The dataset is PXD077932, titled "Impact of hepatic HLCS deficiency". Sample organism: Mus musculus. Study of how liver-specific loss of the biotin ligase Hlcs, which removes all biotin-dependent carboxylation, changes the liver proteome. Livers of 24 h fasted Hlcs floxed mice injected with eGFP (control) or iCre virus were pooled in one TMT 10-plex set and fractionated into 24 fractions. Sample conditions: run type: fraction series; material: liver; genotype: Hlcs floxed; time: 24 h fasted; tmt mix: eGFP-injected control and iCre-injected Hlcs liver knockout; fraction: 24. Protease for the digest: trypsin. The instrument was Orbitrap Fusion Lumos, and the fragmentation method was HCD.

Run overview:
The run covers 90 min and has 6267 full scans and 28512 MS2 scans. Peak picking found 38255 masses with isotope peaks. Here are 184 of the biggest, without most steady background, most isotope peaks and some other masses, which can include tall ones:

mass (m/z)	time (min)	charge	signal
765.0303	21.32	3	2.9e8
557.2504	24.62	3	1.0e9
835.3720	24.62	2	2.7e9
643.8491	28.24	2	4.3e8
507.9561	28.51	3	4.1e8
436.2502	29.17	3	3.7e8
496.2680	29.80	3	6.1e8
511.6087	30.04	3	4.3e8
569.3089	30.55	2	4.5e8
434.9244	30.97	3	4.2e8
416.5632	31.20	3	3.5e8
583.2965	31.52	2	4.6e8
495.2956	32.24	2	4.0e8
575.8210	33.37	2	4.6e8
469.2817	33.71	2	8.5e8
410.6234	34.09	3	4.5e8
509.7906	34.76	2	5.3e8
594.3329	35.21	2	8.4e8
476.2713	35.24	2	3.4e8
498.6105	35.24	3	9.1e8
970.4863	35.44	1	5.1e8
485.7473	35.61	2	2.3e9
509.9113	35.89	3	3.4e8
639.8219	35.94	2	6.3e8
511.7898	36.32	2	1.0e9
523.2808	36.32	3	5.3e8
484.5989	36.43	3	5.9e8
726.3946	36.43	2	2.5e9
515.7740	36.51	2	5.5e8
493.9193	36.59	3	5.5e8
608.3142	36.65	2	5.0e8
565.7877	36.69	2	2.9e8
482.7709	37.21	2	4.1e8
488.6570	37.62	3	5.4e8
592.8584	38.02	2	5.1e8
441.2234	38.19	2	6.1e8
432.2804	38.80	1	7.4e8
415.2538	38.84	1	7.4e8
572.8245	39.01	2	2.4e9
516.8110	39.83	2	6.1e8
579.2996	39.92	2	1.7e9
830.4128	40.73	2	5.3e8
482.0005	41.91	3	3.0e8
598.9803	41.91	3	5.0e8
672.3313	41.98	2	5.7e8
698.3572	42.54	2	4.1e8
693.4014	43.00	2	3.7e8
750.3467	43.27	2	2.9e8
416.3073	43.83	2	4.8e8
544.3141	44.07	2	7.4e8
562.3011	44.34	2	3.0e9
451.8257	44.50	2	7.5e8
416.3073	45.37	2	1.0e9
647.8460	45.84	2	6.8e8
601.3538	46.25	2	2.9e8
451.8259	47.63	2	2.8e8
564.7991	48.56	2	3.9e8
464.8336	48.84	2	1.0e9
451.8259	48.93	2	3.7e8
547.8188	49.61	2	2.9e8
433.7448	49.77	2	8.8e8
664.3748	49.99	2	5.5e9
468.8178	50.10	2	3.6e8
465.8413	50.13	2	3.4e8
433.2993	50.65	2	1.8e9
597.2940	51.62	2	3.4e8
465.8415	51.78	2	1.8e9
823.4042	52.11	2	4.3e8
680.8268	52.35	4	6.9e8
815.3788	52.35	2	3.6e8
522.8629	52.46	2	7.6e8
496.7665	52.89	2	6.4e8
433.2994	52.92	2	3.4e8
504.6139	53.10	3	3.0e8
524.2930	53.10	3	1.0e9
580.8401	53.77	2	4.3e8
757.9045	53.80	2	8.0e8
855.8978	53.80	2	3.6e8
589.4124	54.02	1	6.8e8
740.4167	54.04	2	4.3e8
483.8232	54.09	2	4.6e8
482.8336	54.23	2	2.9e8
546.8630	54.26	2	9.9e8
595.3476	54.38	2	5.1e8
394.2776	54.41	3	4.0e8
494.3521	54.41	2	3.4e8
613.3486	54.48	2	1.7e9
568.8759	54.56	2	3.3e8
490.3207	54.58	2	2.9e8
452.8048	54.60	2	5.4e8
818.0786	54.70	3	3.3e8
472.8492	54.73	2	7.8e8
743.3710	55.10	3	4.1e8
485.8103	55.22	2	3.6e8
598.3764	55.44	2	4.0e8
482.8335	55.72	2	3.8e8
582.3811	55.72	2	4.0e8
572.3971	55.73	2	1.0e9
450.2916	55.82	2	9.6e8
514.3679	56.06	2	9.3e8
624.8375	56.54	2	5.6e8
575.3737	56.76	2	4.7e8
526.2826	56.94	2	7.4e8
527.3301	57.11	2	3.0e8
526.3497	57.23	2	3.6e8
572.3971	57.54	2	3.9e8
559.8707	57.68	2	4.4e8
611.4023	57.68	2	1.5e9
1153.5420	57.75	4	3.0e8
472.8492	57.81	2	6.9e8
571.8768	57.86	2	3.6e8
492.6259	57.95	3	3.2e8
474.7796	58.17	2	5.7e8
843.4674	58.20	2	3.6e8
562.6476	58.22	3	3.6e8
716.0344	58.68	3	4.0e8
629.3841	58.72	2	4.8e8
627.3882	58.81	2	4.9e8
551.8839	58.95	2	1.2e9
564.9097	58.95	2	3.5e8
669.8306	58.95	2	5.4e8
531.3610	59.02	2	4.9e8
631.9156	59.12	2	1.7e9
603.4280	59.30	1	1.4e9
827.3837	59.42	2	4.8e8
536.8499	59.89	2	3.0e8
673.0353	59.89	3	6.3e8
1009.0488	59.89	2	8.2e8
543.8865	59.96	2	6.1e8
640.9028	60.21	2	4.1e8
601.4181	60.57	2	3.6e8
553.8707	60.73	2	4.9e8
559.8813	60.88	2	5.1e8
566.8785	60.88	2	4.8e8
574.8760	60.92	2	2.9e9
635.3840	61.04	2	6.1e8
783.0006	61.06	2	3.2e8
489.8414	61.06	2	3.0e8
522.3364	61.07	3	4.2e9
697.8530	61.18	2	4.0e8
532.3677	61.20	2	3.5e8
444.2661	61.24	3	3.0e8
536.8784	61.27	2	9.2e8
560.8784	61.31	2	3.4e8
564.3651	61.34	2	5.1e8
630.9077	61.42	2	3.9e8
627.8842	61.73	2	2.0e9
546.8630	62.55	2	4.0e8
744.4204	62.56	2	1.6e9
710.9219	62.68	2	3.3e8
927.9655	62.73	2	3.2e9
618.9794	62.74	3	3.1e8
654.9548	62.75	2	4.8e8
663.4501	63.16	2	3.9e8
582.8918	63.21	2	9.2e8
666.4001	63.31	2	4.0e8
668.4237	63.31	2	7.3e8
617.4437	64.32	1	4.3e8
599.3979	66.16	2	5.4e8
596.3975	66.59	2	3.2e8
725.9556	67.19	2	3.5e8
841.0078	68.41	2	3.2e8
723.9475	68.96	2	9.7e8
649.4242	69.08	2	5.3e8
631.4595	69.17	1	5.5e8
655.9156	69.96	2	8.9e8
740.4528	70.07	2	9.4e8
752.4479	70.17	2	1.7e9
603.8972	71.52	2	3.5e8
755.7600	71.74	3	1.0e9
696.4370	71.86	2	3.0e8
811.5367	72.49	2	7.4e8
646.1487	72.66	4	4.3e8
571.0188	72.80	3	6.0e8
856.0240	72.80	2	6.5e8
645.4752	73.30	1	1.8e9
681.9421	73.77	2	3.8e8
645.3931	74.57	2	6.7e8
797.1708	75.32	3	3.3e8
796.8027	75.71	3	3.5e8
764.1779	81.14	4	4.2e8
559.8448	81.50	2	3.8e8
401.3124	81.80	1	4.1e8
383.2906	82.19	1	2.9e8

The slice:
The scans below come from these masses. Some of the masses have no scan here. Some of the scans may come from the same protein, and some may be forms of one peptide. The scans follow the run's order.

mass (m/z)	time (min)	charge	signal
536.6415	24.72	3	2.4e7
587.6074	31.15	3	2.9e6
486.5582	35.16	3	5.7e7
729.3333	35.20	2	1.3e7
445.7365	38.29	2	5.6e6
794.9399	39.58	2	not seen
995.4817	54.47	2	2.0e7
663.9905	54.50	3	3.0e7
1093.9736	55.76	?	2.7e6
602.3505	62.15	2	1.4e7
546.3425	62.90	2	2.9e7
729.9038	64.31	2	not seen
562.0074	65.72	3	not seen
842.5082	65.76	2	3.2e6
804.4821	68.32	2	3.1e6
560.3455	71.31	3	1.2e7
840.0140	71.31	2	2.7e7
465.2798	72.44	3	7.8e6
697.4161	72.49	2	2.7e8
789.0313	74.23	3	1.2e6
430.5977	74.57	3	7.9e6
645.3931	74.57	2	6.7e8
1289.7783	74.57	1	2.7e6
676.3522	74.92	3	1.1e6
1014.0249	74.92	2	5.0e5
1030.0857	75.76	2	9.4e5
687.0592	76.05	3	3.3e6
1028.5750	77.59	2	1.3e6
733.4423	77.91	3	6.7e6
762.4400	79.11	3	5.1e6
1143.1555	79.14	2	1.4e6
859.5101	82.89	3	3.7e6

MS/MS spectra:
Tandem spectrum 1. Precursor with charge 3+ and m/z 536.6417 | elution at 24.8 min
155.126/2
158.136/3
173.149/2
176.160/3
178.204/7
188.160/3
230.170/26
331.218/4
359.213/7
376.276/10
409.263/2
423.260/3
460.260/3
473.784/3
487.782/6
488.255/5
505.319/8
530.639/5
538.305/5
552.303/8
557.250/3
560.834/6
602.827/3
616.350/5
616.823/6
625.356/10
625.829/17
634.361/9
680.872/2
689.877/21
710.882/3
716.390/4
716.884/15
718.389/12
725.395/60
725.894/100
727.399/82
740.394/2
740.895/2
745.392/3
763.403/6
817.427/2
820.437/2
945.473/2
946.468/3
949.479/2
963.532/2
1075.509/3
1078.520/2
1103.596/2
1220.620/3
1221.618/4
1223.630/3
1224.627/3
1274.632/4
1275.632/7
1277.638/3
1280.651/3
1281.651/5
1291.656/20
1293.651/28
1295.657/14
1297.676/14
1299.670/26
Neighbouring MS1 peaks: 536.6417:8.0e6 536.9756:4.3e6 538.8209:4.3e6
Peptide: (tmt)-EEK(tmt)EEEK(tmt)
Confidence in the match: confident
Ion assignments:
- tag ion, 230.170
- y(6) 2+, 625.356
- y(1), 376.276
- y(3), 634.361
- b(5) 2+, 552.303
- y(2), 505.319
- b(1), 359.213
- y(4), 763.403
- b(6) 2+, 616.823
- b(4) 2+, 487.782
- y(5) 2+, 560.834
- b(2), 488.255
- y(3)-H2O, 616.350
- precursor-H2O 3+, 530.639
- a(1), 331.218
- b(3) 2+, 423.260
- a(2), 460.260
- y(4)-H2O, 745.392
- b(5), 1103.596

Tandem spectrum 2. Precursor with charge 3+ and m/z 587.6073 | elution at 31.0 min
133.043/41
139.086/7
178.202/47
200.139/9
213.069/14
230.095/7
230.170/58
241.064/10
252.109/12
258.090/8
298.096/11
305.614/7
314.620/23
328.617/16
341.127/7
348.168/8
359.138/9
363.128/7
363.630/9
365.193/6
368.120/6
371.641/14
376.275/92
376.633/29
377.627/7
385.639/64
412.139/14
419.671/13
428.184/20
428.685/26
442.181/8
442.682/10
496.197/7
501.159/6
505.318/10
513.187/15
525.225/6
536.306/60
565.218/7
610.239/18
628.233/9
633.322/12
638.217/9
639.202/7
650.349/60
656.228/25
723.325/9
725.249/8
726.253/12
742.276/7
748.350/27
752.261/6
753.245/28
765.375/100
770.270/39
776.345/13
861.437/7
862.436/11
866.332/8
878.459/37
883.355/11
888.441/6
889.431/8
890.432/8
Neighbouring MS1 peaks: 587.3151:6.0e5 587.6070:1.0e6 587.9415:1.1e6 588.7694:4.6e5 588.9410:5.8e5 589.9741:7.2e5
Peptide: C(cam)PTC(cam)HNIIDNC(cam)K(tmt)
Confidence in the match: confident
Ion assignments:
- y(4), 765.375
- y(1), 376.275
- b(6) 2+, 385.639
- y(2), 536.306
- y(3), 650.349
- tag ion, 230.170
- a(1), 133.043
- b(6), 770.270
- y(5), 878.459
- b(6)-H2O 2+, 376.633
- b(6)-NH3, 753.245
- y(4)-NH3, 748.350
- b(5), 656.228
- internal-PTC(cam)HN, 610.239
- b(5) 2+, 328.617
- internal-TC(cam)HN, 513.187
- internal-C(cam)HN, 412.139
- y(3)-NH3, 633.322
- internal-HN, 252.109
- b(7), 883.355
- internal-C(cam)H, 298.096
- b(3), 359.138
- internal-PTC(cam)HNI, 723.325
- b(5)-H2O, 638.217
- a(5), 628.233
- b(7) 2+, 442.181
- b(7)-NH3, 866.332
- b(2), 258.090
- a(6), 742.276
- y(5)-NH3, 861.437
- a(2), 230.095
- internal-PTC(cam)H, 496.197
- b(3)-H2O, 341.127
- b(6)-H2O, 752.261
- internal-HNI, 365.193
- internal-C(cam)HNI, 525.225
- b(4)-H2O, 501.159

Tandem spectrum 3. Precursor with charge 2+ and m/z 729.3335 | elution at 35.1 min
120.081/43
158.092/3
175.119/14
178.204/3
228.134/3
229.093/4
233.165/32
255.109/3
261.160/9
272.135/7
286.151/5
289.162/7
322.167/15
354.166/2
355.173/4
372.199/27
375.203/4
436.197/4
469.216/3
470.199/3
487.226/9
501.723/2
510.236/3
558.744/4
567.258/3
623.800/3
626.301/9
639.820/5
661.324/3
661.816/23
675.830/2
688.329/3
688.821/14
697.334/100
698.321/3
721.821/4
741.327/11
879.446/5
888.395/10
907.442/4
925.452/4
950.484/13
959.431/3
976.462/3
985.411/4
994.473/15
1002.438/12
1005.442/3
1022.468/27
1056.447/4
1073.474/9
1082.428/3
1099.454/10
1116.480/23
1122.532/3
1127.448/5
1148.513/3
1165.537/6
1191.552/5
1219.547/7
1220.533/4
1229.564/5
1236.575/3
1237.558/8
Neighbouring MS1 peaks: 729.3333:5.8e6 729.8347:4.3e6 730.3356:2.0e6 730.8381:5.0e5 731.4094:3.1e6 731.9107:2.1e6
Peptide: FLNNFDRDM(ox)NR
Confidence in the match: confident
Ion assignments:
- precursor-CH4SO 2+, 697.334
- F immonium, 120.081
- a(2), 233.165
- b(8), 1022.468
- y(3)-CH4SO, 372.199
- a(8), 994.473
- y(5)-CH4SO 2+, 322.167
- y(1), 175.119
- b(2), 261.160
- y(4)-CH4SO, 487.226
- b(10)-CH4SO, 1219.547
- y(2), 289.162
- y(2)-NH3, 272.135
- a(7), 879.446
- b(7), 907.442
- y(3), 436.197
- b(3), 375.203
- y(1)-NH3, 158.092
- b(8)-NH3, 1005.442
- y(5) 2+, 354.166

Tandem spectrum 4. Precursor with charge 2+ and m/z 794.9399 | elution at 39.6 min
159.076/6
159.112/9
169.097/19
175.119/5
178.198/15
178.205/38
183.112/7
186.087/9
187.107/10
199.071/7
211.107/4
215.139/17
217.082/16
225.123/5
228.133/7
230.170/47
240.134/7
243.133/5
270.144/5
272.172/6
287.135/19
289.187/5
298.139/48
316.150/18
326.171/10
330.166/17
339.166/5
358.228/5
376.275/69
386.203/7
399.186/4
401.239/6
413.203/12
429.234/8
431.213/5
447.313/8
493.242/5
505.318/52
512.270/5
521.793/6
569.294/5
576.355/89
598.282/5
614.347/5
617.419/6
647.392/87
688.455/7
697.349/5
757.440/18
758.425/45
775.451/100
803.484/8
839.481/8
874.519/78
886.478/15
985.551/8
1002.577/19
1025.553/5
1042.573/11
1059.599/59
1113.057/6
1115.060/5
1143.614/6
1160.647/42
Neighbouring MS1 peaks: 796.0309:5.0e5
Peptide: VSELTGQVQAAEK(tmt)
Confidence in the match: confident
Ion assignments:
- y(5), 775.451
- y(3), 576.355
- y(4), 647.392
- y(6), 874.519
- y(1), 376.275
- y(8), 1059.599
- y(2), 505.318
- b(3)-H2O, 298.139
- tag ion, 230.170
- y(5)-NH3, 758.425
- y(9), 1160.647
- y(7), 1002.577
- b(2)-H2O, 169.097
- internal-TGQ, 287.135
- y(5)-H2O, 757.440
- b(3), 316.150
- internal-SEL, 330.166
- internal-LT, 215.139
- internal-SE, 217.082
- y(8)-NH3, 1042.573
- b(2), 187.107
- internal-GQ, 186.087
- a(2), 159.112
- b(4), 429.234
- y(7)-NH3, 985.551
- internal-TGQV, 386.203
- internal-QV, 228.133
- internal-SE-H2O, 199.071
- internal-TG, 159.076
- a(4), 401.239
- y(9)-NH3, 1143.614
- y(8)-NH3 2+, 521.793
- internal-EL, 243.133
- b(7)-H2O, 697.349
- internal-SELT, 431.213
- b(6)-H2O, 569.294
- b(5)-H2O, 512.270
- internal-EL-H2O, 225.123

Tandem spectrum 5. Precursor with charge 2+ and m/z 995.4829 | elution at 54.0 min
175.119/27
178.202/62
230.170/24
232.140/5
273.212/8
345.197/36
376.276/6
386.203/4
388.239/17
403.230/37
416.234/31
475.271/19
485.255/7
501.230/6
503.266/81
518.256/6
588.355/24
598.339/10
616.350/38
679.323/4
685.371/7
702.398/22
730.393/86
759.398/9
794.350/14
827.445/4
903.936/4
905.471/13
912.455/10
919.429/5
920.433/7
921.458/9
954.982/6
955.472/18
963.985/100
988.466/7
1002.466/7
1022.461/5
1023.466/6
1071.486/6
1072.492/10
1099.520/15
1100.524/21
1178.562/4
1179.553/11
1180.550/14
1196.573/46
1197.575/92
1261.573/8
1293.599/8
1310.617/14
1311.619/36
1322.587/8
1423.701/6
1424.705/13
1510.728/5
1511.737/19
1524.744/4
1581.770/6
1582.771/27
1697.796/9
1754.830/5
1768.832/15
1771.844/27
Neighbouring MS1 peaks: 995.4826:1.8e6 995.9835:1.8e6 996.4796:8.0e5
Peptide: (tmt)-DASINPPM(ox)C(cam)LQDVER
Confidence in the match: confident
Ion assignments:
- b(5), 730.393
- b(3), 503.266
- y(10)-CH4SO, 1196.573
- b(4), 616.350
- y(3), 403.230
- b(1), 345.197
- b(2), 416.234
- y(1), 175.119
- a(4), 588.355
- tag ion, 230.170
- a(5), 702.398
- a(3), 475.271
- a(2), 388.239
- y(9)-CH4SO, 1099.520
- y(11)-CH4SO, 1310.617
- b(4)-H2O, 598.339
- y(6), 759.398
- b(3)-H2O, 485.255
- y(8)-CH4SO, 1002.466
- y(14)-CH4SO, 1581.770
- y(4)-NH3, 501.230
- y(12)-CH4SO, 1423.701
- y(4), 518.256
- y(7), 919.429
- y(13)-CH4SO, 1510.728
- y(3)-NH3, 386.203
- b(6), 827.445

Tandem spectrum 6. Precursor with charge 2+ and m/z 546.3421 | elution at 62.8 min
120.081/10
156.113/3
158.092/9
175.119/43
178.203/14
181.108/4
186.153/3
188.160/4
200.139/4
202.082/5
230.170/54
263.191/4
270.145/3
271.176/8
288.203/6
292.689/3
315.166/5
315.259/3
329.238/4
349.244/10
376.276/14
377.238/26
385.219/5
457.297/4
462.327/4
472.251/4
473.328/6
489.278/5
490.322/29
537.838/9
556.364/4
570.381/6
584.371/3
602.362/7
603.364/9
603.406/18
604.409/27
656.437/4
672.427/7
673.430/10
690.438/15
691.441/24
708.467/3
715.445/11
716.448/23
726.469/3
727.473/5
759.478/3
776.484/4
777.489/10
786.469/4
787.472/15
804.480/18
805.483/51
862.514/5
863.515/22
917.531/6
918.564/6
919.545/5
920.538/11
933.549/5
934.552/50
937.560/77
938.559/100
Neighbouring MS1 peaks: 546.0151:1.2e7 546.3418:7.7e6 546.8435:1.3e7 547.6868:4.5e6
Peptide: (tmt)-FLLSNIR
Confidence in the match: confident
Ion assignments:
- tag ion, 230.170
- y(1), 175.119
- b(2), 490.322
- b(1), 377.238
- b(5), 804.480
- b(3), 603.406
- b(4), 690.438
- y(6), 715.445
- a(1), 349.244
- F immonium, 120.081
- y(1)-NH3, 158.092
- y(2)-NH3, 271.176
- y(5), 602.362
- b(4)-H2O, 672.427
- y(2), 288.203
- y(3)-NH3, 385.219
- y(4), 489.278
- internal-LSN, 315.166
- a(5), 776.484
- a(2), 462.327
- b(5)-H2O, 786.469
- y(4)-NH3, 472.251

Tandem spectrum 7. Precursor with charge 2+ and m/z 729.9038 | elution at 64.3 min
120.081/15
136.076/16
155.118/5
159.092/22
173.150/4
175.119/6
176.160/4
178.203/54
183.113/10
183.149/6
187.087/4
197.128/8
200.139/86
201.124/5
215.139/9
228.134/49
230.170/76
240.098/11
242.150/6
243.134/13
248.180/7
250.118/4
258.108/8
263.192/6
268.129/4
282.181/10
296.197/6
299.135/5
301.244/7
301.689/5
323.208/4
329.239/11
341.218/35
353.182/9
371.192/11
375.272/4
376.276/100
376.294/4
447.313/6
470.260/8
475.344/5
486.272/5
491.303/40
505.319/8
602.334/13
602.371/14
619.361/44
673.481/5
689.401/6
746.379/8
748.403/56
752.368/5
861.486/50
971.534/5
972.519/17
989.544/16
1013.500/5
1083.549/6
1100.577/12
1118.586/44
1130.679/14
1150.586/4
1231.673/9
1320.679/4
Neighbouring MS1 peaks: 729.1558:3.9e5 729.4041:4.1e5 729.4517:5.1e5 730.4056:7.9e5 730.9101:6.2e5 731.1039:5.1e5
Peptide: NLIEQLEQDK(tmt)
Confidence in the match: confident
Ion assignments:
- y(1), 376.276
- a(2), 200.139
- tag ion, 230.170
- y(4), 748.403
- y(5), 861.486
- b(2), 228.134
- y(3), 619.361
- y(7), 1118.586
- y(2), 491.303
- b(3), 341.218
- y(6)-NH3, 972.519
- y(6), 989.544
- internal-IE, 243.134
- y(3)-NH3, 602.334
- y(7)-H2O, 1100.577
- internal-IEQ, 371.192
- internal-EQ-H2O, 240.098
- y(8), 1231.673
- internal-IE-CO, 215.139
- internal-IEQ-H2O, 353.182
- b(4), 470.260
- internal-EQ, 258.108
- internal-QL, 242.150
- y(6)-H2O, 971.534
- y(6)-H2O 2+, 486.272
- b(3)-H2O, 323.208

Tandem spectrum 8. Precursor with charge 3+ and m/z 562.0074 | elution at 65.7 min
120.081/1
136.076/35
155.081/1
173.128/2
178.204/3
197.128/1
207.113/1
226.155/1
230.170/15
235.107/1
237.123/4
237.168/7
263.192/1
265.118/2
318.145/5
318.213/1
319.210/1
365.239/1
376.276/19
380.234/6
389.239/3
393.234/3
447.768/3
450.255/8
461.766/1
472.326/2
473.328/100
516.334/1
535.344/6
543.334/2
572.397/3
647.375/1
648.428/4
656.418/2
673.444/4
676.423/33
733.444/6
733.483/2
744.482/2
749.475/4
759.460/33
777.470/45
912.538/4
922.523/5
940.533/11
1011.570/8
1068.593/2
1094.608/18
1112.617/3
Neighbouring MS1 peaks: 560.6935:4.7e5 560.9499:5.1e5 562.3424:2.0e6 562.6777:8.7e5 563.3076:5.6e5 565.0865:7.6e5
Peptide: (tmt)-YGLLTYATVPK(tmt)
Confidence in the match: confident
Ion assignments:
- y(2), 473.328
- b(5), 777.470
- Y immonium, 136.076
- b(4), 676.423
- b(5)-H2O, 759.460
- y(1), 376.276
- b(8)-H2O, 1094.608
- tag ion, 230.170
- b(6), 940.533
- b(7), 1011.570
- b(2), 450.255
- y(2) 2+, 237.168
- a(3), 535.344
- b(6)-H2O, 922.523
- a(6), 912.538
- a(5), 749.475
- internal-TY-CO, 237.123
- y(4), 673.444
- a(4), 648.428
- y(3), 572.397
- b(1), 393.234
- b(8), 1112.617
- y(4)-NH3, 656.418
- internal-TY, 265.118
- y(5), 744.482
- internal-YA-CO, 207.113
- internal-VP, 197.128
- a(1), 365.239
- internal-YA, 235.107

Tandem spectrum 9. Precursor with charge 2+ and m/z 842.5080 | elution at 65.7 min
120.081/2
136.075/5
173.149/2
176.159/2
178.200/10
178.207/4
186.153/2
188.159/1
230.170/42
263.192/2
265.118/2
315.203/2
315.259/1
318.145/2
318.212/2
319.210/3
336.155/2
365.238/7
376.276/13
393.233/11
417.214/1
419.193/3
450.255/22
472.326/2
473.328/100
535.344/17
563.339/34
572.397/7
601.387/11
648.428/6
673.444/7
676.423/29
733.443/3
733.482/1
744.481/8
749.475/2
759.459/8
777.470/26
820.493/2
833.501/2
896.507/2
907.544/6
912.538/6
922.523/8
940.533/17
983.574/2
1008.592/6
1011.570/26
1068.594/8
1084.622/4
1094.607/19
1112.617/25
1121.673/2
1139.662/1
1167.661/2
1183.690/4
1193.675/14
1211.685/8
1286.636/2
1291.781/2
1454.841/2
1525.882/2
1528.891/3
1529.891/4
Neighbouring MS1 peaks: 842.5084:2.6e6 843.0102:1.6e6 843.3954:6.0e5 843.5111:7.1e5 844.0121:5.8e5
Same neutral mass as scan 8, in a different charge state and at about the same time. Shared peaks include scan 8's b(6), b(7), b(8), y(1), y(2), y(3), y(4) and y(5).
Peptide: (tmt)-YGLLTYATVPK(tmt)
Confidence in the match: confident
Ion assignments:
- y(2), 473.328
- tag ion, 230.170
- b(3), 563.339
- b(4), 676.423
- b(7), 1011.570
- b(5), 777.470
- b(8), 1112.617
- b(2), 450.255
- b(8)-H2O, 1094.607
- b(6), 940.533
- a(3), 535.344
- b(9)-H2O, 1193.675
- y(1), 376.276
- b(1), 393.233
- y(5), 744.481
- b(5)-H2O, 759.459
- b(9), 1211.685
- b(6)-H2O, 922.523
- y(4), 673.444
- a(1), 365.238
- y(3), 572.397
- a(6), 912.538
- y(6), 907.544
- y(7), 1008.592
- a(4), 648.428
- Y immonium, 136.075
- a(8), 1084.622
- a(9), 1183.690
- y(8), 1121.673
- internal-TYA-H2O, 318.145
- a(5), 749.475
- y(10), 1291.781
- precursor-H2O 2+, 833.501
- internal-TYA, 336.155
- a(7), 983.574
- internal-TY, 265.118

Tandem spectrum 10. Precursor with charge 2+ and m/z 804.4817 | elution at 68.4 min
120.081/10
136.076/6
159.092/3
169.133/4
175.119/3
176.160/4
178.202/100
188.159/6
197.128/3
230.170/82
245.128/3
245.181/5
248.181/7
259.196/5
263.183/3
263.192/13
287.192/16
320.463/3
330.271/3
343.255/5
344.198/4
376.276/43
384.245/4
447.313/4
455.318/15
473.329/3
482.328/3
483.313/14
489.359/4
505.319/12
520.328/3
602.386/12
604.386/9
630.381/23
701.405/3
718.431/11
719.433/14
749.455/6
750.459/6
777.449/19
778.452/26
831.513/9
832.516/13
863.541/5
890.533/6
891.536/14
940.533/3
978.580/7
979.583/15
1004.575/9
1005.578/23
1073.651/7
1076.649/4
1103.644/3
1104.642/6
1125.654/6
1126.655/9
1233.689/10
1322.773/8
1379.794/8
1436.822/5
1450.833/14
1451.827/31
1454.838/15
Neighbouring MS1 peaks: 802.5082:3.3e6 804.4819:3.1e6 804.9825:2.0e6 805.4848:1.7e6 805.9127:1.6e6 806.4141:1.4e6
Peptide: (tmt)-GPVFFINVEK(tmt)
Confidence in the match: confident
Ion assignments:
- tag ion, 230.170
- y(1), 376.276
- b(4), 630.381
- b(5), 777.449
- b(1), 287.192
- a(3), 455.318
- b(3), 483.313
- a(4), 602.386
- y(2), 505.319
- y(4), 718.431
- F immonium, 120.081
- y(3), 604.386
- b(7), 1004.575
- y(5), 831.513
- y(6), 978.580
- b(6), 890.533
- a(5), 749.455
- y(7), 1125.654
- a(1), 259.196
- b(2), 384.245
- internal-PVF, 344.198
- b(8), 1103.644
- y(4)-NH3, 701.405

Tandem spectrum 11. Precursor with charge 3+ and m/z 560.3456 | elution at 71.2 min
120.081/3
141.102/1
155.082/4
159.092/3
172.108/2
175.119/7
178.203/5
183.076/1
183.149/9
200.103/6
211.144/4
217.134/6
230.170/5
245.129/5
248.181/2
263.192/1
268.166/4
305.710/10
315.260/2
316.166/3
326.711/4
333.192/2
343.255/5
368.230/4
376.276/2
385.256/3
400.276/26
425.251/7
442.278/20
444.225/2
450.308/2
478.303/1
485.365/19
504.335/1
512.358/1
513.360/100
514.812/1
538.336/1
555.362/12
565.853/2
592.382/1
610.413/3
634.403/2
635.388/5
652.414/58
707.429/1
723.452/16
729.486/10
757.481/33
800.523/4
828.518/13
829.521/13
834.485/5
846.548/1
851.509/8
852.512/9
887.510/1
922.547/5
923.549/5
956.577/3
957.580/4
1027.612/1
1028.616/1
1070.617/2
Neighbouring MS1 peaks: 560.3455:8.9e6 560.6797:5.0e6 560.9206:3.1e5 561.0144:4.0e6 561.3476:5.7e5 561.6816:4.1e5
Peptide: (tmt)-LGIPFAQAPLGPLR
Confidence in the match: confident
Ion assignments:
- b(3), 513.360
- y(6), 652.414
- b(5), 757.481
- b(2), 400.276
- y(4), 442.278
- a(3), 485.365
- y(7), 723.452
- b(6) isotope, 829.521
- b(6), 828.518
- y(5), 555.362
- a(5), 729.486
- internal-IP-CO, 183.149
- y(8), 851.509
- y(4)-NH3, 425.251
- y(1), 175.119
- internal-AQ, 200.103
- internal-PF-CO, 217.134
- y(9) isotope, 923.549
- tag ion, 230.170
- y(6)-NH3, 635.388
- internal-PF, 245.129
- y(8)-NH3, 834.485
- y(9), 922.547
- b(1), 343.255
- y(3)-NH3, 368.230
- internal-GIP, 268.166
- internal-IP, 211.144
- y(6) 2+, 326.711
- a(6), 800.523
- internal-GP, 155.082
- internal-PFA, 316.166
- b(7), 956.577
- F immonium, 120.081
- y(3), 385.256
- b(4), 610.413
- internal-PFAQ, 444.225
- a(1), 315.260
- internal-AQ-CO, 172.108
- b(8) isotope, 1028.616
- y(5)-NH3, 538.336
- internal-PLGPL, 478.303
- b(8), 1027.612

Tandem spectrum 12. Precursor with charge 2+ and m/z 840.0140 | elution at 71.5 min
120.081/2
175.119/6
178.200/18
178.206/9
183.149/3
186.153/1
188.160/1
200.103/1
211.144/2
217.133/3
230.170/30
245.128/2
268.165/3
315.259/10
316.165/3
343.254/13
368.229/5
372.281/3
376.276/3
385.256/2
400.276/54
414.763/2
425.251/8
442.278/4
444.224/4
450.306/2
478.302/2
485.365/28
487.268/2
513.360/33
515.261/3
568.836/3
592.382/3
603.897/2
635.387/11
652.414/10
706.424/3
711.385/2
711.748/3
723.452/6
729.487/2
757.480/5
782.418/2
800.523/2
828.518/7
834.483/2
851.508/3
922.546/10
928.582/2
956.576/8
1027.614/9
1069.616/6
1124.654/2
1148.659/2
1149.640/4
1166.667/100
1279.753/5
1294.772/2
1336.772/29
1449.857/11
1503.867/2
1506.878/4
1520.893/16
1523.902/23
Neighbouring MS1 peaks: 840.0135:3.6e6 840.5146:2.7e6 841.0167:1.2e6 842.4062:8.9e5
Same neutral mass as scan 11, in a different charge state and at about the same time. The peaks in common include scan 11's b(8), y(1), y(3), y(4), y(6), y(7), y(8) and y(9).
Peptide: (tmt)-LGIPFAQAPLGPLR
Confidence in the match: confident
Ion assignments:
- y(11), 1166.667
- b(2), 400.276
- b(3), 513.360
- tag ion, 230.170
- y(13), 1336.772
- a(3), 485.365
- b(1), 343.254
- y(6)-NH3, 635.387
- y(6), 652.414
- a(1), 315.259
- y(9), 922.546
- b(8), 1027.614
- y(4)-NH3, 425.251
- b(7), 956.576
- b(6), 828.518
- y(1), 175.119
- y(7), 723.452
- y(10), 1069.616
- b(5), 757.480
- y(12), 1279.753
- y(3)-NH3, 368.229
- y(4), 442.278
- y(11)-NH3, 1149.640
- internal-PFAQ, 444.224
- y(8), 851.508
- y(7)-NH3, 706.424
- internal-PFA, 316.165
- internal-PFAQA, 515.261
- internal-IP-CO, 183.149
- internal-PF-CO, 217.133
- a(2), 372.281
- internal-GIP, 268.165
- internal-PF, 245.128
- a(5), 729.487
- y(3), 385.256
- internal-PLGPL, 478.302
- a(6), 800.523
- F immonium, 120.081
- y(8)-NH3, 834.483
- b(11), 1294.772
- a(7), 928.582
- internal-IP, 211.144
- internal-AQ, 200.103

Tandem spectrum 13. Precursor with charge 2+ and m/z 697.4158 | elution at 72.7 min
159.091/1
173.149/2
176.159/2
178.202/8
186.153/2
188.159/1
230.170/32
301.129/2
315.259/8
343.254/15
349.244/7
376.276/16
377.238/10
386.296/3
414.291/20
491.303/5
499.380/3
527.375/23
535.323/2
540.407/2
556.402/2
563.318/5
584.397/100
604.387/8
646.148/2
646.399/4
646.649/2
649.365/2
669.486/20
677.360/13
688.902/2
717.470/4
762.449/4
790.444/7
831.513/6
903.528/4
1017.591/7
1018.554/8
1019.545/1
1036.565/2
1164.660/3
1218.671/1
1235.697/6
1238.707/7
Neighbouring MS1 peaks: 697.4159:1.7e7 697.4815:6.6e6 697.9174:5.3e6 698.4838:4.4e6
Peptide: (tmt)-FWNILDK(tmt)
Confidence in the match: confident
Ion assignments:
- tag ion, 230.170
- y(1), 376.276
- b(3), 677.360
- b(1), 377.238
- b(6), 1018.554
- y(3), 604.387
- y(6), 1017.591
- b(4), 790.444
- a(1), 349.244
- y(5), 831.513
- b(2), 563.318
- y(2), 491.303
- a(4), 762.449
- y(4), 717.470
- b(5), 903.528
- a(2), 535.323
- a(3), 649.365
- precursor-NH3 2+, 688.902
- W immonium, 159.091

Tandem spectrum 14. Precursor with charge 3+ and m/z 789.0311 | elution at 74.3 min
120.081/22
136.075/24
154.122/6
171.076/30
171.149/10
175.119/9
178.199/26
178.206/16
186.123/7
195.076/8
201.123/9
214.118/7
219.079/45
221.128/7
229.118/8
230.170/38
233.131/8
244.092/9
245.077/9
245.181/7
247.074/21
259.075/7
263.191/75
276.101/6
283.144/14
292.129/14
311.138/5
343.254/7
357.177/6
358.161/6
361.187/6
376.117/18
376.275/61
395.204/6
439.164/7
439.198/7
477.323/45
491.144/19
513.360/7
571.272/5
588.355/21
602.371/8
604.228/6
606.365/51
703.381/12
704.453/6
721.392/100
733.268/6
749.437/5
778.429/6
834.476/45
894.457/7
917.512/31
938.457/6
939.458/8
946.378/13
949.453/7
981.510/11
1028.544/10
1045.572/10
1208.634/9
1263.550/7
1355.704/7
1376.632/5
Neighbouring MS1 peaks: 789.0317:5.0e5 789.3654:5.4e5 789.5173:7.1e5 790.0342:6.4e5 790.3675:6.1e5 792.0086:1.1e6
Peptide: DMEDLENVFYQM(ox)IDETK(tmt)
Confidence in the match: confident
Ion assignments:
- y(4), 721.392
- y(1), 376.275
- y(3), 606.365
- y(2), 477.323
- y(5), 834.476
- a(2), 219.079
- tag ion, 230.170
- y(6)-CH4SO, 917.512
- Y immonium, 136.075
- F immonium, 120.081
- y(3)-H2O, 588.355
- b(2), 247.074
- b(4), 491.144
- b(3), 376.117
- internal-FY-CO, 283.144
- internal-YQ, 292.129
- b(8), 946.378
- y(4)-H2O, 703.381
- y(6), 981.510
- y(7)-CH4SO, 1045.572
- y(8)-CH4SO, 1208.634
- internal-ED, 245.077
- internal-EN, 244.092
- internal-DL-CO, 201.123
- internal-DL, 229.118
- internal-NV-CO, 186.123
- y(9)-CH4SO, 1355.704
- internal-FYQ, 439.198
- internal-YQM(ox), 439.164
- internal-NV, 214.118
- internal-EDL, 358.161
- internal-QM(ox), 276.101
- b(6), 733.268
- b(5), 604.228
- internal-NVF, 361.187
- internal-LEN, 357.177
- internal-FY, 311.138

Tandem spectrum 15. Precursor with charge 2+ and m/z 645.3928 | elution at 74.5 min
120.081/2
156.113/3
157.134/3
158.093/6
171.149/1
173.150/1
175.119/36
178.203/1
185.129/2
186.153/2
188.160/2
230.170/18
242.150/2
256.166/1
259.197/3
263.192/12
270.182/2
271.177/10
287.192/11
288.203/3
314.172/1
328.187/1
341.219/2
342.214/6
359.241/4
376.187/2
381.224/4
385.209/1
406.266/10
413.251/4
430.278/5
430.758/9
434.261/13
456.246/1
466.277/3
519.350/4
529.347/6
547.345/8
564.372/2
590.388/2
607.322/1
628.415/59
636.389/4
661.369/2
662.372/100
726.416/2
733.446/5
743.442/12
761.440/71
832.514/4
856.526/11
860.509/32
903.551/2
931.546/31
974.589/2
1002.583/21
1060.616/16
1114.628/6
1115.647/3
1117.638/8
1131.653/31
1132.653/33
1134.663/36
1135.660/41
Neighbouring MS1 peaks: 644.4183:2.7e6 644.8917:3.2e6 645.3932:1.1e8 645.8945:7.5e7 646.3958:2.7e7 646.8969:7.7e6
Peptide: (tmt)-GFLDVVAALR
Confidence in the match: confident
Ion assignments:
- b(4), 662.372
- b(5), 761.440
- y(6), 628.415
- y(1), 175.119
- b(6), 860.509
- b(7), 931.546
- b(8), 1002.583
- tag ion, 230.170
- b(2), 434.261
- y(7), 743.442
- b(1), 287.192
- y(8), 856.526
- y(2)-NH3, 271.177
- a(2), 406.266
- b(3), 547.345
- y(5), 529.347
- y(1)-NH3, 158.093
- y(3)-NH3, 342.214
- y(4), 430.278
- a(5), 733.446
- y(3), 359.241
- a(3), 519.350
- y(4)-NH3, 413.251
- a(6), 832.514
- precursor-H2O 2+, 636.389
- y(2), 288.203
- a(1), 259.197
- internal-AL-CO, 157.134
- internal-AL, 185.129
- y(7)-NH3, 726.416
- internal-FLD, 376.187
- a(7), 903.551
- internal-VAA, 242.150
- F immonium, 120.081
- internal-VVA, 270.182
- a(8), 974.589
- internal-VVAA, 341.219
- internal-DVVA, 385.209
- internal-AAL, 256.166
- internal-LDV, 328.187
- internal-DVV, 314.172

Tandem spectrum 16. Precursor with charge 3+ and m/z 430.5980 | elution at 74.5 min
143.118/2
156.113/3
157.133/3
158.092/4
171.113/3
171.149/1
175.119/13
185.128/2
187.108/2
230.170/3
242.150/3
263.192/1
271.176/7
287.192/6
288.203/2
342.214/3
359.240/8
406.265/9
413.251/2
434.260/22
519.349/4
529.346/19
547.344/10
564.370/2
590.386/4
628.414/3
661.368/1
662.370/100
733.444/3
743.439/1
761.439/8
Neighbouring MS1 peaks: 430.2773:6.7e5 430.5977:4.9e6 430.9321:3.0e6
Same neutral mass as scan 15, at another charge and at about the same time. The peaks in common include that scan's b(4), b(5), y(1), y(2), y(3), y(5), y(6) and y(7).
Peptide: (tmt)-GFLDVVAALR
Confidence in the match: confident
Ion assignments:
- b(4), 662.370
- b(2), 434.260
- y(5), 529.346
- y(1), 175.119
- b(3), 547.344
- a(2), 406.265
- y(3), 359.240
- b(5), 761.439
- y(2)-NH3, 271.176
- b(1), 287.192
- y(1)-NH3, 158.092
- a(3), 519.349
- tag ion, 230.170
- a(5), 733.444
- y(3)-NH3, 342.214
- y(6), 628.414
- internal-AL-CO, 157.133
- internal-VAA, 242.150
- internal-VA, 171.113
- y(2), 288.203
- y(4)-NH3, 413.251
- internal-VA-CO, 143.118
- internal-AL, 185.128
- y(7), 743.439

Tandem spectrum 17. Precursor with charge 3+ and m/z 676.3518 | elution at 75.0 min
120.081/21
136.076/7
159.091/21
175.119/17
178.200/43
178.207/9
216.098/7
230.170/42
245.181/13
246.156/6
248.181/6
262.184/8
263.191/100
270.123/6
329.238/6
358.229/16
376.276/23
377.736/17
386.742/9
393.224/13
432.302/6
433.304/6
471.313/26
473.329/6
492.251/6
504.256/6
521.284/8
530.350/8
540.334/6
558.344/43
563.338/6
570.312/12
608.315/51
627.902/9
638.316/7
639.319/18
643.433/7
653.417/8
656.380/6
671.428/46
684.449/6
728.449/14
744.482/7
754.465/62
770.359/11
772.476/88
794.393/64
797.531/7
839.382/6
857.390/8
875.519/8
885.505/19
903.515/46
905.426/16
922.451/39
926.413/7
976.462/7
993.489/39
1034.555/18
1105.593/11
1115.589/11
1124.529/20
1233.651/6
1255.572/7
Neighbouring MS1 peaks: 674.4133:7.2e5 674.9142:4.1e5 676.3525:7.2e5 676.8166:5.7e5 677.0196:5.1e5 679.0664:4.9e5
Peptide: (tmt)-QLSLTMMAQWSQFAR
Confidence in the match: confident
Ion assignments:
- b(5), 772.476
- y(6), 794.393
- b(5)-H2O, 754.465
- y(5), 608.315
- b(6), 903.515
- b(4), 671.428
- b(3), 558.344
- tag ion, 230.170
- y(8), 993.489
- y(7), 922.451
- b(2), 471.313
- W immonium, 159.091
- F immonium, 120.081
- y(9), 1124.529
- b(6)-H2O, 885.505
- b(7), 1034.555
- y(1), 175.119
- y(7)-NH3, 905.426
- b(1), 358.229
- y(3), 393.224
- b(8), 1105.593
- y(13)-NH3 2+, 770.359
- a(6), 875.519
- a(3), 530.350
- y(4), 521.284
- b(4)-H2O, 653.417
- y(8)-NH3, 976.462
- internal-SQ, 216.098
- y(10), 1255.572
- a(4), 643.433
- a(5), 744.482
- y(2), 246.156
- b(3)-H2O, 540.334
- y(4)-NH3, 504.256
- b(9), 1233.651

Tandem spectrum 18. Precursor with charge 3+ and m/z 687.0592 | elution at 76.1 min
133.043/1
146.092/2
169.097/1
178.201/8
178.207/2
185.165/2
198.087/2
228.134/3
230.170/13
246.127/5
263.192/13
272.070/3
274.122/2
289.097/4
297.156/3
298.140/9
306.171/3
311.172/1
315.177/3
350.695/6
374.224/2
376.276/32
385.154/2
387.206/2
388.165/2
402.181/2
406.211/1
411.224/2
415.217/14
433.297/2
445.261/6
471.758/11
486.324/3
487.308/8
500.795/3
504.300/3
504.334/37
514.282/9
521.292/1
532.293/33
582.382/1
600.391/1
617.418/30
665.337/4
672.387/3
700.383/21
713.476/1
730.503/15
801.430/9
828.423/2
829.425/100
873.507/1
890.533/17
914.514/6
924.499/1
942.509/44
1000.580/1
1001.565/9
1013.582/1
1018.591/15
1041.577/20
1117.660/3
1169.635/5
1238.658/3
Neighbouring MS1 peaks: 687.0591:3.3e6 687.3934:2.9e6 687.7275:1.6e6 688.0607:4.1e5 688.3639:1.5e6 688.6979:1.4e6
Peptide: (tmt)-GSASPAELVQC(cam)LLQK(tmt)
Confidence in the match: confident
Ion assignments:
- b(7), 829.425
- b(8), 942.509
- y(2), 504.334
- b(4), 532.293
- y(1), 376.276
- y(3), 617.418
- b(6), 700.383
- b(9), 1041.577
- y(5), 890.533
- y(4), 730.503
- y(6), 1018.591
- tag ion, 230.170
- b(4)-H2O, 514.282
- a(7), 801.430
- y(6)-NH3, 1001.565
- internal-PAE, 298.140
- y(2)-NH3, 487.308
- a(8), 914.514
- b(3), 445.261
- internal-C(cam)L-CO, 246.127
- b(10), 1169.635
- internal-QC(cam), 289.097
- internal-VQ, 228.134
- y(7), 1117.660
- y(2)-H2O, 486.324
- a(6), 672.387
- a(4), 504.300
- internal-C(cam)L, 274.122
- internal-QC(cam)L, 402.181
- internal-PAEL, 411.224
- internal-VQC(cam), 388.165
- internal-C(cam)LL, 387.206
- b(2), 374.224
- a(9), 1013.582
- y(5)-NH3, 873.507
- C(cam) immonium, 133.043
- internal-PA, 169.097
- y(3)-NH3, 600.391
- b(8)-H2O, 924.499
- y(4)-NH3, 713.476

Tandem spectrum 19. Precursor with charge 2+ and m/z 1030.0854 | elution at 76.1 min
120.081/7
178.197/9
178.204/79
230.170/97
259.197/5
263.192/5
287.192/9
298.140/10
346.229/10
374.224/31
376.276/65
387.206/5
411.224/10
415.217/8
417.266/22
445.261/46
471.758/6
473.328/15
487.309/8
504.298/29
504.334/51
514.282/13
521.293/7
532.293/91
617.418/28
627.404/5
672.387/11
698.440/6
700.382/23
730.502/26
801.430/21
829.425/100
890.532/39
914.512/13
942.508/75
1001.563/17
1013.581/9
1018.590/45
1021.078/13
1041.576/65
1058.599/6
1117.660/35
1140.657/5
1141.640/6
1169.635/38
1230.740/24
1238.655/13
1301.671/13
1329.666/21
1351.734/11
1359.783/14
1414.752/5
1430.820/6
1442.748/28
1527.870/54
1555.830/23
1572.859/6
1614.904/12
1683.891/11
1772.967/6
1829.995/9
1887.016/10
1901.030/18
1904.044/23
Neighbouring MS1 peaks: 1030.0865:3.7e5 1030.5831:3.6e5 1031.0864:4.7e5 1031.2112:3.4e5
Same neutral mass as scan 18, at another charge and at about the same time. Shared peaks include that scan's b(10), y(1), y(2), y(3), y(4), y(5), y(6) and y(7).
Peptide: (tmt)-GSASPAELVQC(cam)LLQK(tmt)
Confidence in the match: confident
Ion assignments:
- b(7), 829.425
- tag ion, 230.170
- b(4), 532.293
- b(8), 942.508
- b(9), 1041.576
- y(1), 376.276
- y(11), 1527.870
- y(2), 504.334
- b(3), 445.261
- y(6), 1018.590
- y(5), 890.532
- b(10), 1169.635
- y(7), 1117.660
- b(2), 374.224
- a(4), 504.298
- b(12), 1442.748
- y(3), 617.418
- y(4), 730.502
- y(8), 1230.740
- b(13), 1555.830
- b(6), 700.382
- a(3), 417.266
- b(11), 1329.666
- a(7), 801.430
- y(6)-NH3, 1001.563
- y(9), 1359.783
- b(4)-H2O, 514.282
- a(11), 1301.671
- a(8), 914.512
- precursor-H2O 2+, 1021.078
- y(12), 1614.904
- a(6), 672.387
- b(14), 1683.891
- internal-PAEL, 411.224
- a(2), 346.229
- internal-PAE, 298.140
- b(1), 287.192
- a(9), 1013.581
- y(2)-NH3, 487.309
- a(10), 1141.640
- y(10), 1430.820
- y(14), 1772.967
- a(12), 1414.752
- a(1), 259.197
- internal-C(cam)LL, 387.206

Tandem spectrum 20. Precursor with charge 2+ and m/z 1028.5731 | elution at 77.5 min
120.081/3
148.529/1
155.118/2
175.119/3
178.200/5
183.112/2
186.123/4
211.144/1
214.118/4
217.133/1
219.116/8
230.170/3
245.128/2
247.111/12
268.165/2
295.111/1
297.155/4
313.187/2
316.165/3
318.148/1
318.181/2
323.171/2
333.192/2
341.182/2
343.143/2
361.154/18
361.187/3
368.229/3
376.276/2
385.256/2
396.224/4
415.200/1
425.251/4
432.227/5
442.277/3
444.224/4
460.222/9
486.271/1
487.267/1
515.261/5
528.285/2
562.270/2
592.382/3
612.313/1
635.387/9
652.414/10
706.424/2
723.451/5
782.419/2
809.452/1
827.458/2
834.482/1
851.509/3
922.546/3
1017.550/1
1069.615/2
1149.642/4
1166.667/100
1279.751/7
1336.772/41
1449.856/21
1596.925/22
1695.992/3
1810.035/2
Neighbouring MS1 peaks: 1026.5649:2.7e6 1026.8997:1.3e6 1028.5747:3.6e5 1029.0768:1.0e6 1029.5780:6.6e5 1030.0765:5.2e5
Relative to scan 11, this peptide measures about 377.12 Da heavier. The peaks in common include scan 11's y(1), y(3), y(4), y(6), y(7), y(8) and y(9).
Peptide: M(ox)VNVFLGIPFAQAPLGPLR
Confidence in the match: confident
Ion assignments:
- y(11), 1166.667
- y(13), 1336.772
- y(15), 1596.925
- y(14), 1449.856
- b(3), 361.154
- b(2), 247.111
- y(6), 652.414
- y(6)-NH3, 635.387
- b(4), 460.222
- a(2), 219.116
- y(12), 1279.751
- y(7), 723.451
- internal-PFAQA, 515.261
- a(4), 432.227
- b(3)-CH4SO, 297.155
- b(4)-CH4SO, 396.224
- y(11)-NH3, 1149.642
- internal-VN-CO, 186.123
- y(4)-NH3, 425.251
- internal-VN, 214.118
- internal-PFAQ, 444.224
- F immonium, 120.081
- y(9), 922.546
- y(16), 1695.992
- y(8), 851.509
- y(3)-NH3, 368.229
- y(4), 442.277
- internal-NVF, 361.187
- internal-PFA, 316.165
- y(1), 175.119
- y(7)-NH3, 706.424
- internal-GIP, 268.165
- internal-PF, 245.128
- y(17), 1810.035
- b(2)-CH4SO, 183.112
- y(10), 1069.615
- y(3), 385.256
- internal-VNV, 313.187
- internal-FLG, 318.181
- b(3)-H2O, 343.143
- internal-IP, 211.144
- internal-PFAQAP, 612.313
- internal-PF-CO, 217.133
- y(8)-NH3, 834.482

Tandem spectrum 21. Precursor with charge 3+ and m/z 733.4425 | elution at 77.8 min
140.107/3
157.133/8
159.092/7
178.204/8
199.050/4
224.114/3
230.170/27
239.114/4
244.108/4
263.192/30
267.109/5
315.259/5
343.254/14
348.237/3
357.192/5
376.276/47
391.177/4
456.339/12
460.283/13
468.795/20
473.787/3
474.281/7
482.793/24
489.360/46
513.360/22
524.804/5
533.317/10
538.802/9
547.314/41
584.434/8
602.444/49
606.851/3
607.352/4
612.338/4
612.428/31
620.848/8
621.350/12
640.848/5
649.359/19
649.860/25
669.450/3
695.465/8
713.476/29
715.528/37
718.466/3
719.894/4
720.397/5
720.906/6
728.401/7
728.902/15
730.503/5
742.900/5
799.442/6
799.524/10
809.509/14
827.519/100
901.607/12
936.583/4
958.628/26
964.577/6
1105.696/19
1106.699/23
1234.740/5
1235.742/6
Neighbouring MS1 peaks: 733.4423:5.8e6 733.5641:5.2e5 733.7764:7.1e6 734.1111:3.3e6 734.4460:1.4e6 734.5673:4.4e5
Peptide: (tmt)-LLGVTNHEFGWLLLK(tmt)
Confidence in the match: confident
Ion assignments:
- b(6), 827.519
- y(3), 602.444
- y(1), 376.276
- y(2), 489.360
- b(8) 2+, 547.314
- y(4), 715.528
- b(4), 612.428
- b(5), 713.476
- tag ion, 230.170
- y(6), 958.628
- b(10) 2+ isotope, 649.860
- b(7) 2+, 482.793
- y(7) isotope, 1106.699
- b(3), 513.360
- y(7), 1105.696
- b(10) 2+, 649.359
- b(6)-H2O, 809.509
- b(1), 343.254
- b(2), 456.339
- y(5), 901.607
- b(9) 2+ isotope, 621.350
- a(6), 799.524
- b(8)-NH3 2+, 538.802
- y(3)-H2O, 584.434
- b(9) 2+, 620.848
- b(5)-H2O, 695.465
- b(7)-NH3 2+, 474.281
- W immonium, 159.092
- b(7), 964.577
- y(8) isotope, 1235.742
- a(1), 315.259
- internal-HE, 267.109
- y(8), 1234.740
- b(10)-NH3 2+, 640.848
- internal-GWL, 357.192
- internal-GW, 244.108
- a(7), 936.583
- internal-FGW, 391.177
- b(9)-NH3 2+, 612.338
- internal-HE-CO, 239.114
- b(7)-H2O 2+, 473.787

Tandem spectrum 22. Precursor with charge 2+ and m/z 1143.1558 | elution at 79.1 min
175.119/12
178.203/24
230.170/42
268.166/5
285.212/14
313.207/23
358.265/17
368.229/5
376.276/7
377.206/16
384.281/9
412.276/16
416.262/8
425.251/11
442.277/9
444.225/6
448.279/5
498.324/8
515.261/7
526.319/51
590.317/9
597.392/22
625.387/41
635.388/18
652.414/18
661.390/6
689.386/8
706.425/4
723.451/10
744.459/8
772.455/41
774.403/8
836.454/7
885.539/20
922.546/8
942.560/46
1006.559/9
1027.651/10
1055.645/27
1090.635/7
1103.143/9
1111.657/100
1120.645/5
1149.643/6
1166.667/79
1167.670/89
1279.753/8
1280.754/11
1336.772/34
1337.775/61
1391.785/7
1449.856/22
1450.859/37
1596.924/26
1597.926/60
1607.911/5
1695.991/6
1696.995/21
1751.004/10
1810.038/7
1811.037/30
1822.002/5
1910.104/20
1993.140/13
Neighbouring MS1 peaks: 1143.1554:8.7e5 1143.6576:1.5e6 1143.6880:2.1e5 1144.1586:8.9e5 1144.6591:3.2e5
Against scan 20, this peptide measures about 229.17 Da heavier. The peaks in common include that scan's y(9), y(11), y(12), y(13), y(14), y(15), y(16) and y(17). Shifted by that mass: that scan's b(3) to 590.317, b(4) to 689.386.
Peptide: (tmt)-M(ox)VNVFLGIPFAQAPLGPLR
Confidence in the match: confident
Ion assignments:
- y(11) isotope, 1167.670
- y(11), 1166.667
- b(3)-CH4SO, 526.319
- b(7)-CH4SO, 942.560
- tag ion, 230.170
- b(5)-CH4SO, 772.455
- b(4)-CH4SO, 625.387
- y(14) isotope, 1450.859
- y(13), 1336.772
- b(8)-CH4SO, 1055.645
- y(15), 1596.924
- y(14), 1449.856
- b(6)-CH4SO, 885.539
- y(6)-NH3, 635.388
- y(6), 652.414
- b(1), 377.206
- b(2)-CH4SO, 412.276
- y(1), 175.119
- y(12) isotope, 1280.754
- y(4)-NH3, 425.251
- y(7), 723.451
- b(7), 1006.559
- b(3), 590.317
- y(4), 442.277
- b(4), 689.386
- y(12), 1279.753
- y(9), 922.546
- internal-PFAQA, 515.261
- b(5), 836.454
- y(17), 1810.038
- y(16), 1695.991
- internal-PFAQ, 444.225
- a(4), 661.390
- y(11)-NH3, 1149.643
- internal-GIP, 268.166
- y(3)-NH3, 368.229
- a(2), 448.279
- y(7)-NH3, 706.425

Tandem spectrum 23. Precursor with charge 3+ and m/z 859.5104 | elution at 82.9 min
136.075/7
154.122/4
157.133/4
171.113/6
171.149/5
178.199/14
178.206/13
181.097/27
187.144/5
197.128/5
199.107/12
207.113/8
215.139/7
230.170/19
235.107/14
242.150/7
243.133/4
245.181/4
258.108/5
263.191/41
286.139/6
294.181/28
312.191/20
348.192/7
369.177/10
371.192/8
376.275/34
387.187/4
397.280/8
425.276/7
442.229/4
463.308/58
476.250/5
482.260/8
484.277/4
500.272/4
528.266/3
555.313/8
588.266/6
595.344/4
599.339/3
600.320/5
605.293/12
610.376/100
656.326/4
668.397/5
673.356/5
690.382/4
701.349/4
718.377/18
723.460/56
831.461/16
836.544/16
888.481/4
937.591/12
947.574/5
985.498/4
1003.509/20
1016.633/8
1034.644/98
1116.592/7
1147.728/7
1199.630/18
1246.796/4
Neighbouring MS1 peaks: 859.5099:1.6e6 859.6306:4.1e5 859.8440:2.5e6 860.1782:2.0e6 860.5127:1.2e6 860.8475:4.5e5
Peptide: YALQELLGDITLVIPTLIFSK(tmt)
Confidence in the match: confident
Ion assignments:
- y(3), 610.376
- y(7), 1034.644
- y(2), 463.308
- y(4), 723.460
- y(1), 376.275
- internal-IPT-H2O, 294.181
- internal-PT-H2O, 181.097
- b(9), 1003.509
- internal-IPT, 312.191
- tag ion, 230.170
- b(6), 718.377
- b(11)-H2O, 1199.630
- y(5), 836.544
- b(7), 831.461
- b(2), 235.107
- b(5), 605.293
- internal-PT, 199.107
- y(6), 937.591
- internal-LQE, 371.192
- y(7)-H2O, 1016.633
- a(2), 207.113
- internal-LQ, 242.150
- internal-IT, 215.139
- internal-IPTL, 425.276
- b(3), 348.192
- y(8), 1147.728
- b(10), 1116.592
- Y immonium, 136.075
- internal-LG, 171.113
- internal-LGD, 286.139
- b(5)-NH3, 588.266
- b(4), 476.250
- internal-IT-H2O, 197.128
- internal-QE, 258.108
- internal-IT-CO, 187.144
- internal-LQEL, 484.277
- internal-ALQE, 442.229
- a(6), 690.382
- y(9), 1246.796
- b(9)-H2O, 985.498
- b(6)-NH3, 701.349
- b(8), 888.481
- internal-EL, 243.133
- internal-GDIT, 387.187

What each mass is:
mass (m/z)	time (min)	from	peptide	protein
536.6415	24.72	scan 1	(tmt)-EEK(tmt)EEEK(tmt)	Hsp90aa1 (or a close relative)
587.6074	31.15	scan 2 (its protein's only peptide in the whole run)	C(cam)PTC(cam)HNIIDNC(cam)K(tmt)	Nt5c3a (rests on one peptide)
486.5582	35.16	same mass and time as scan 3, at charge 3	FLNNFDRDM(ox)NR	Gbe1
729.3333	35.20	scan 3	FLNNFDRDM(ox)NR	Gbe1
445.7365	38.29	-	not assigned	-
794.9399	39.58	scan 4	VSELTGQVQAAEK(tmt)	Golga4
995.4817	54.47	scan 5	(tmt)-DASINPPM(ox)C(cam)LQDVER	Ces3a
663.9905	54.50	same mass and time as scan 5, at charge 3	(tmt)-DASINPPM(ox)C(cam)LQDVER	Ces3a
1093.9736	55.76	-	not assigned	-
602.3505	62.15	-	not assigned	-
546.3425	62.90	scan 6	(tmt)-FLLSNIR	Gbe1
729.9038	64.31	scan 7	NLIEQLEQDK(tmt)	Golga4
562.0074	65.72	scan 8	(tmt)-YGLLTYATVPK(tmt)	Cfb
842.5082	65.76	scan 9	(tmt)-YGLLTYATVPK(tmt)	Cfb
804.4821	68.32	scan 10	(tmt)-GPVFFINVEK(tmt)	Pafah2
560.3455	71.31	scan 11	(tmt)-LGIPFAQAPLGPLR	Ces3a
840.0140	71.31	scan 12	(tmt)-LGIPFAQAPLGPLR	Ces3a
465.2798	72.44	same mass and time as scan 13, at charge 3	(tmt)-FWNILDK(tmt)	Ces3a
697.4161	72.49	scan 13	(tmt)-FWNILDK(tmt)	Ces3a
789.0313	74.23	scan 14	DMEDLENVFYQM(ox)IDETK(tmt)	Cfb
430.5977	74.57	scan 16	(tmt)-GFLDVVAALR	Ces3a (or a close relative)
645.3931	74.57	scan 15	(tmt)-GFLDVVAALR	Ces3a (or a close relative)
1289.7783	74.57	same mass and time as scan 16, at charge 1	(tmt)-GFLDVVAALR	Ces3a (or a close relative)
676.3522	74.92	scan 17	(tmt)-QLSLTMMAQWSQFAR	Ces3a (or a close relative)
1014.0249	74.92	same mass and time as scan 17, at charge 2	(tmt)-QLSLTMMAQWSQFAR	Ces3a (or a close relative)
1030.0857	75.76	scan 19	(tmt)-GSASPAELVQC(cam)LLQK(tmt)	Ces3a (or a close relative)
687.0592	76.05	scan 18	(tmt)-GSASPAELVQC(cam)LLQK(tmt)	Ces3a (or a close relative)
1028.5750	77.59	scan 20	M(ox)VNVFLGIPFAQAPLGPLR	Ces3a
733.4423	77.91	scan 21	(tmt)-LLGVTNHEFGWLLLK(tmt)	Ces3a (or a close relative)
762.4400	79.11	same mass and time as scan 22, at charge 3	(tmt)-M(ox)VNVFLGIPFAQAPLGPLR	Ces3a
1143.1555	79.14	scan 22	(tmt)-M(ox)VNVFLGIPFAQAPLGPLR	Ces3a
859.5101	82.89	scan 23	YALQELLGDITLVIPTLIFSK(tmt)	Ces3a

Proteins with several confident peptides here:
- Scans 3 and 6: 2 peptides of 1,4-alpha-glucan-branching enzyme (Gbe1, Q9D6Y9). These scans cover residues 337-343 and 579-589 of its 702 residues.
- Scans 4 and 7: 2 peptides of Golgin subfamily A member 4 (Golga4, Q91VW5). These scans cover residues 373-382 and 1186-1198 of its 2238 residues.
- Scans 5, 11, 12, 13, 15, 16, 17, 18, 19, 20, 21, 22 and 23: 9 peptides of Carboxylesterase 3A (Ces3a, Q63880). These scans cover residues 59-77, 92-106, 201-210, 285-299, 340-361, 407-427 and 491-505 of its 571 residues. 4 of the peptides could also come from a close relative.
- Scans 8, 9 and 14: 2 peptides of Complement factor B (Cfb, P04186). These scans cover residues 306-316 and 454-470 of its 761 residues.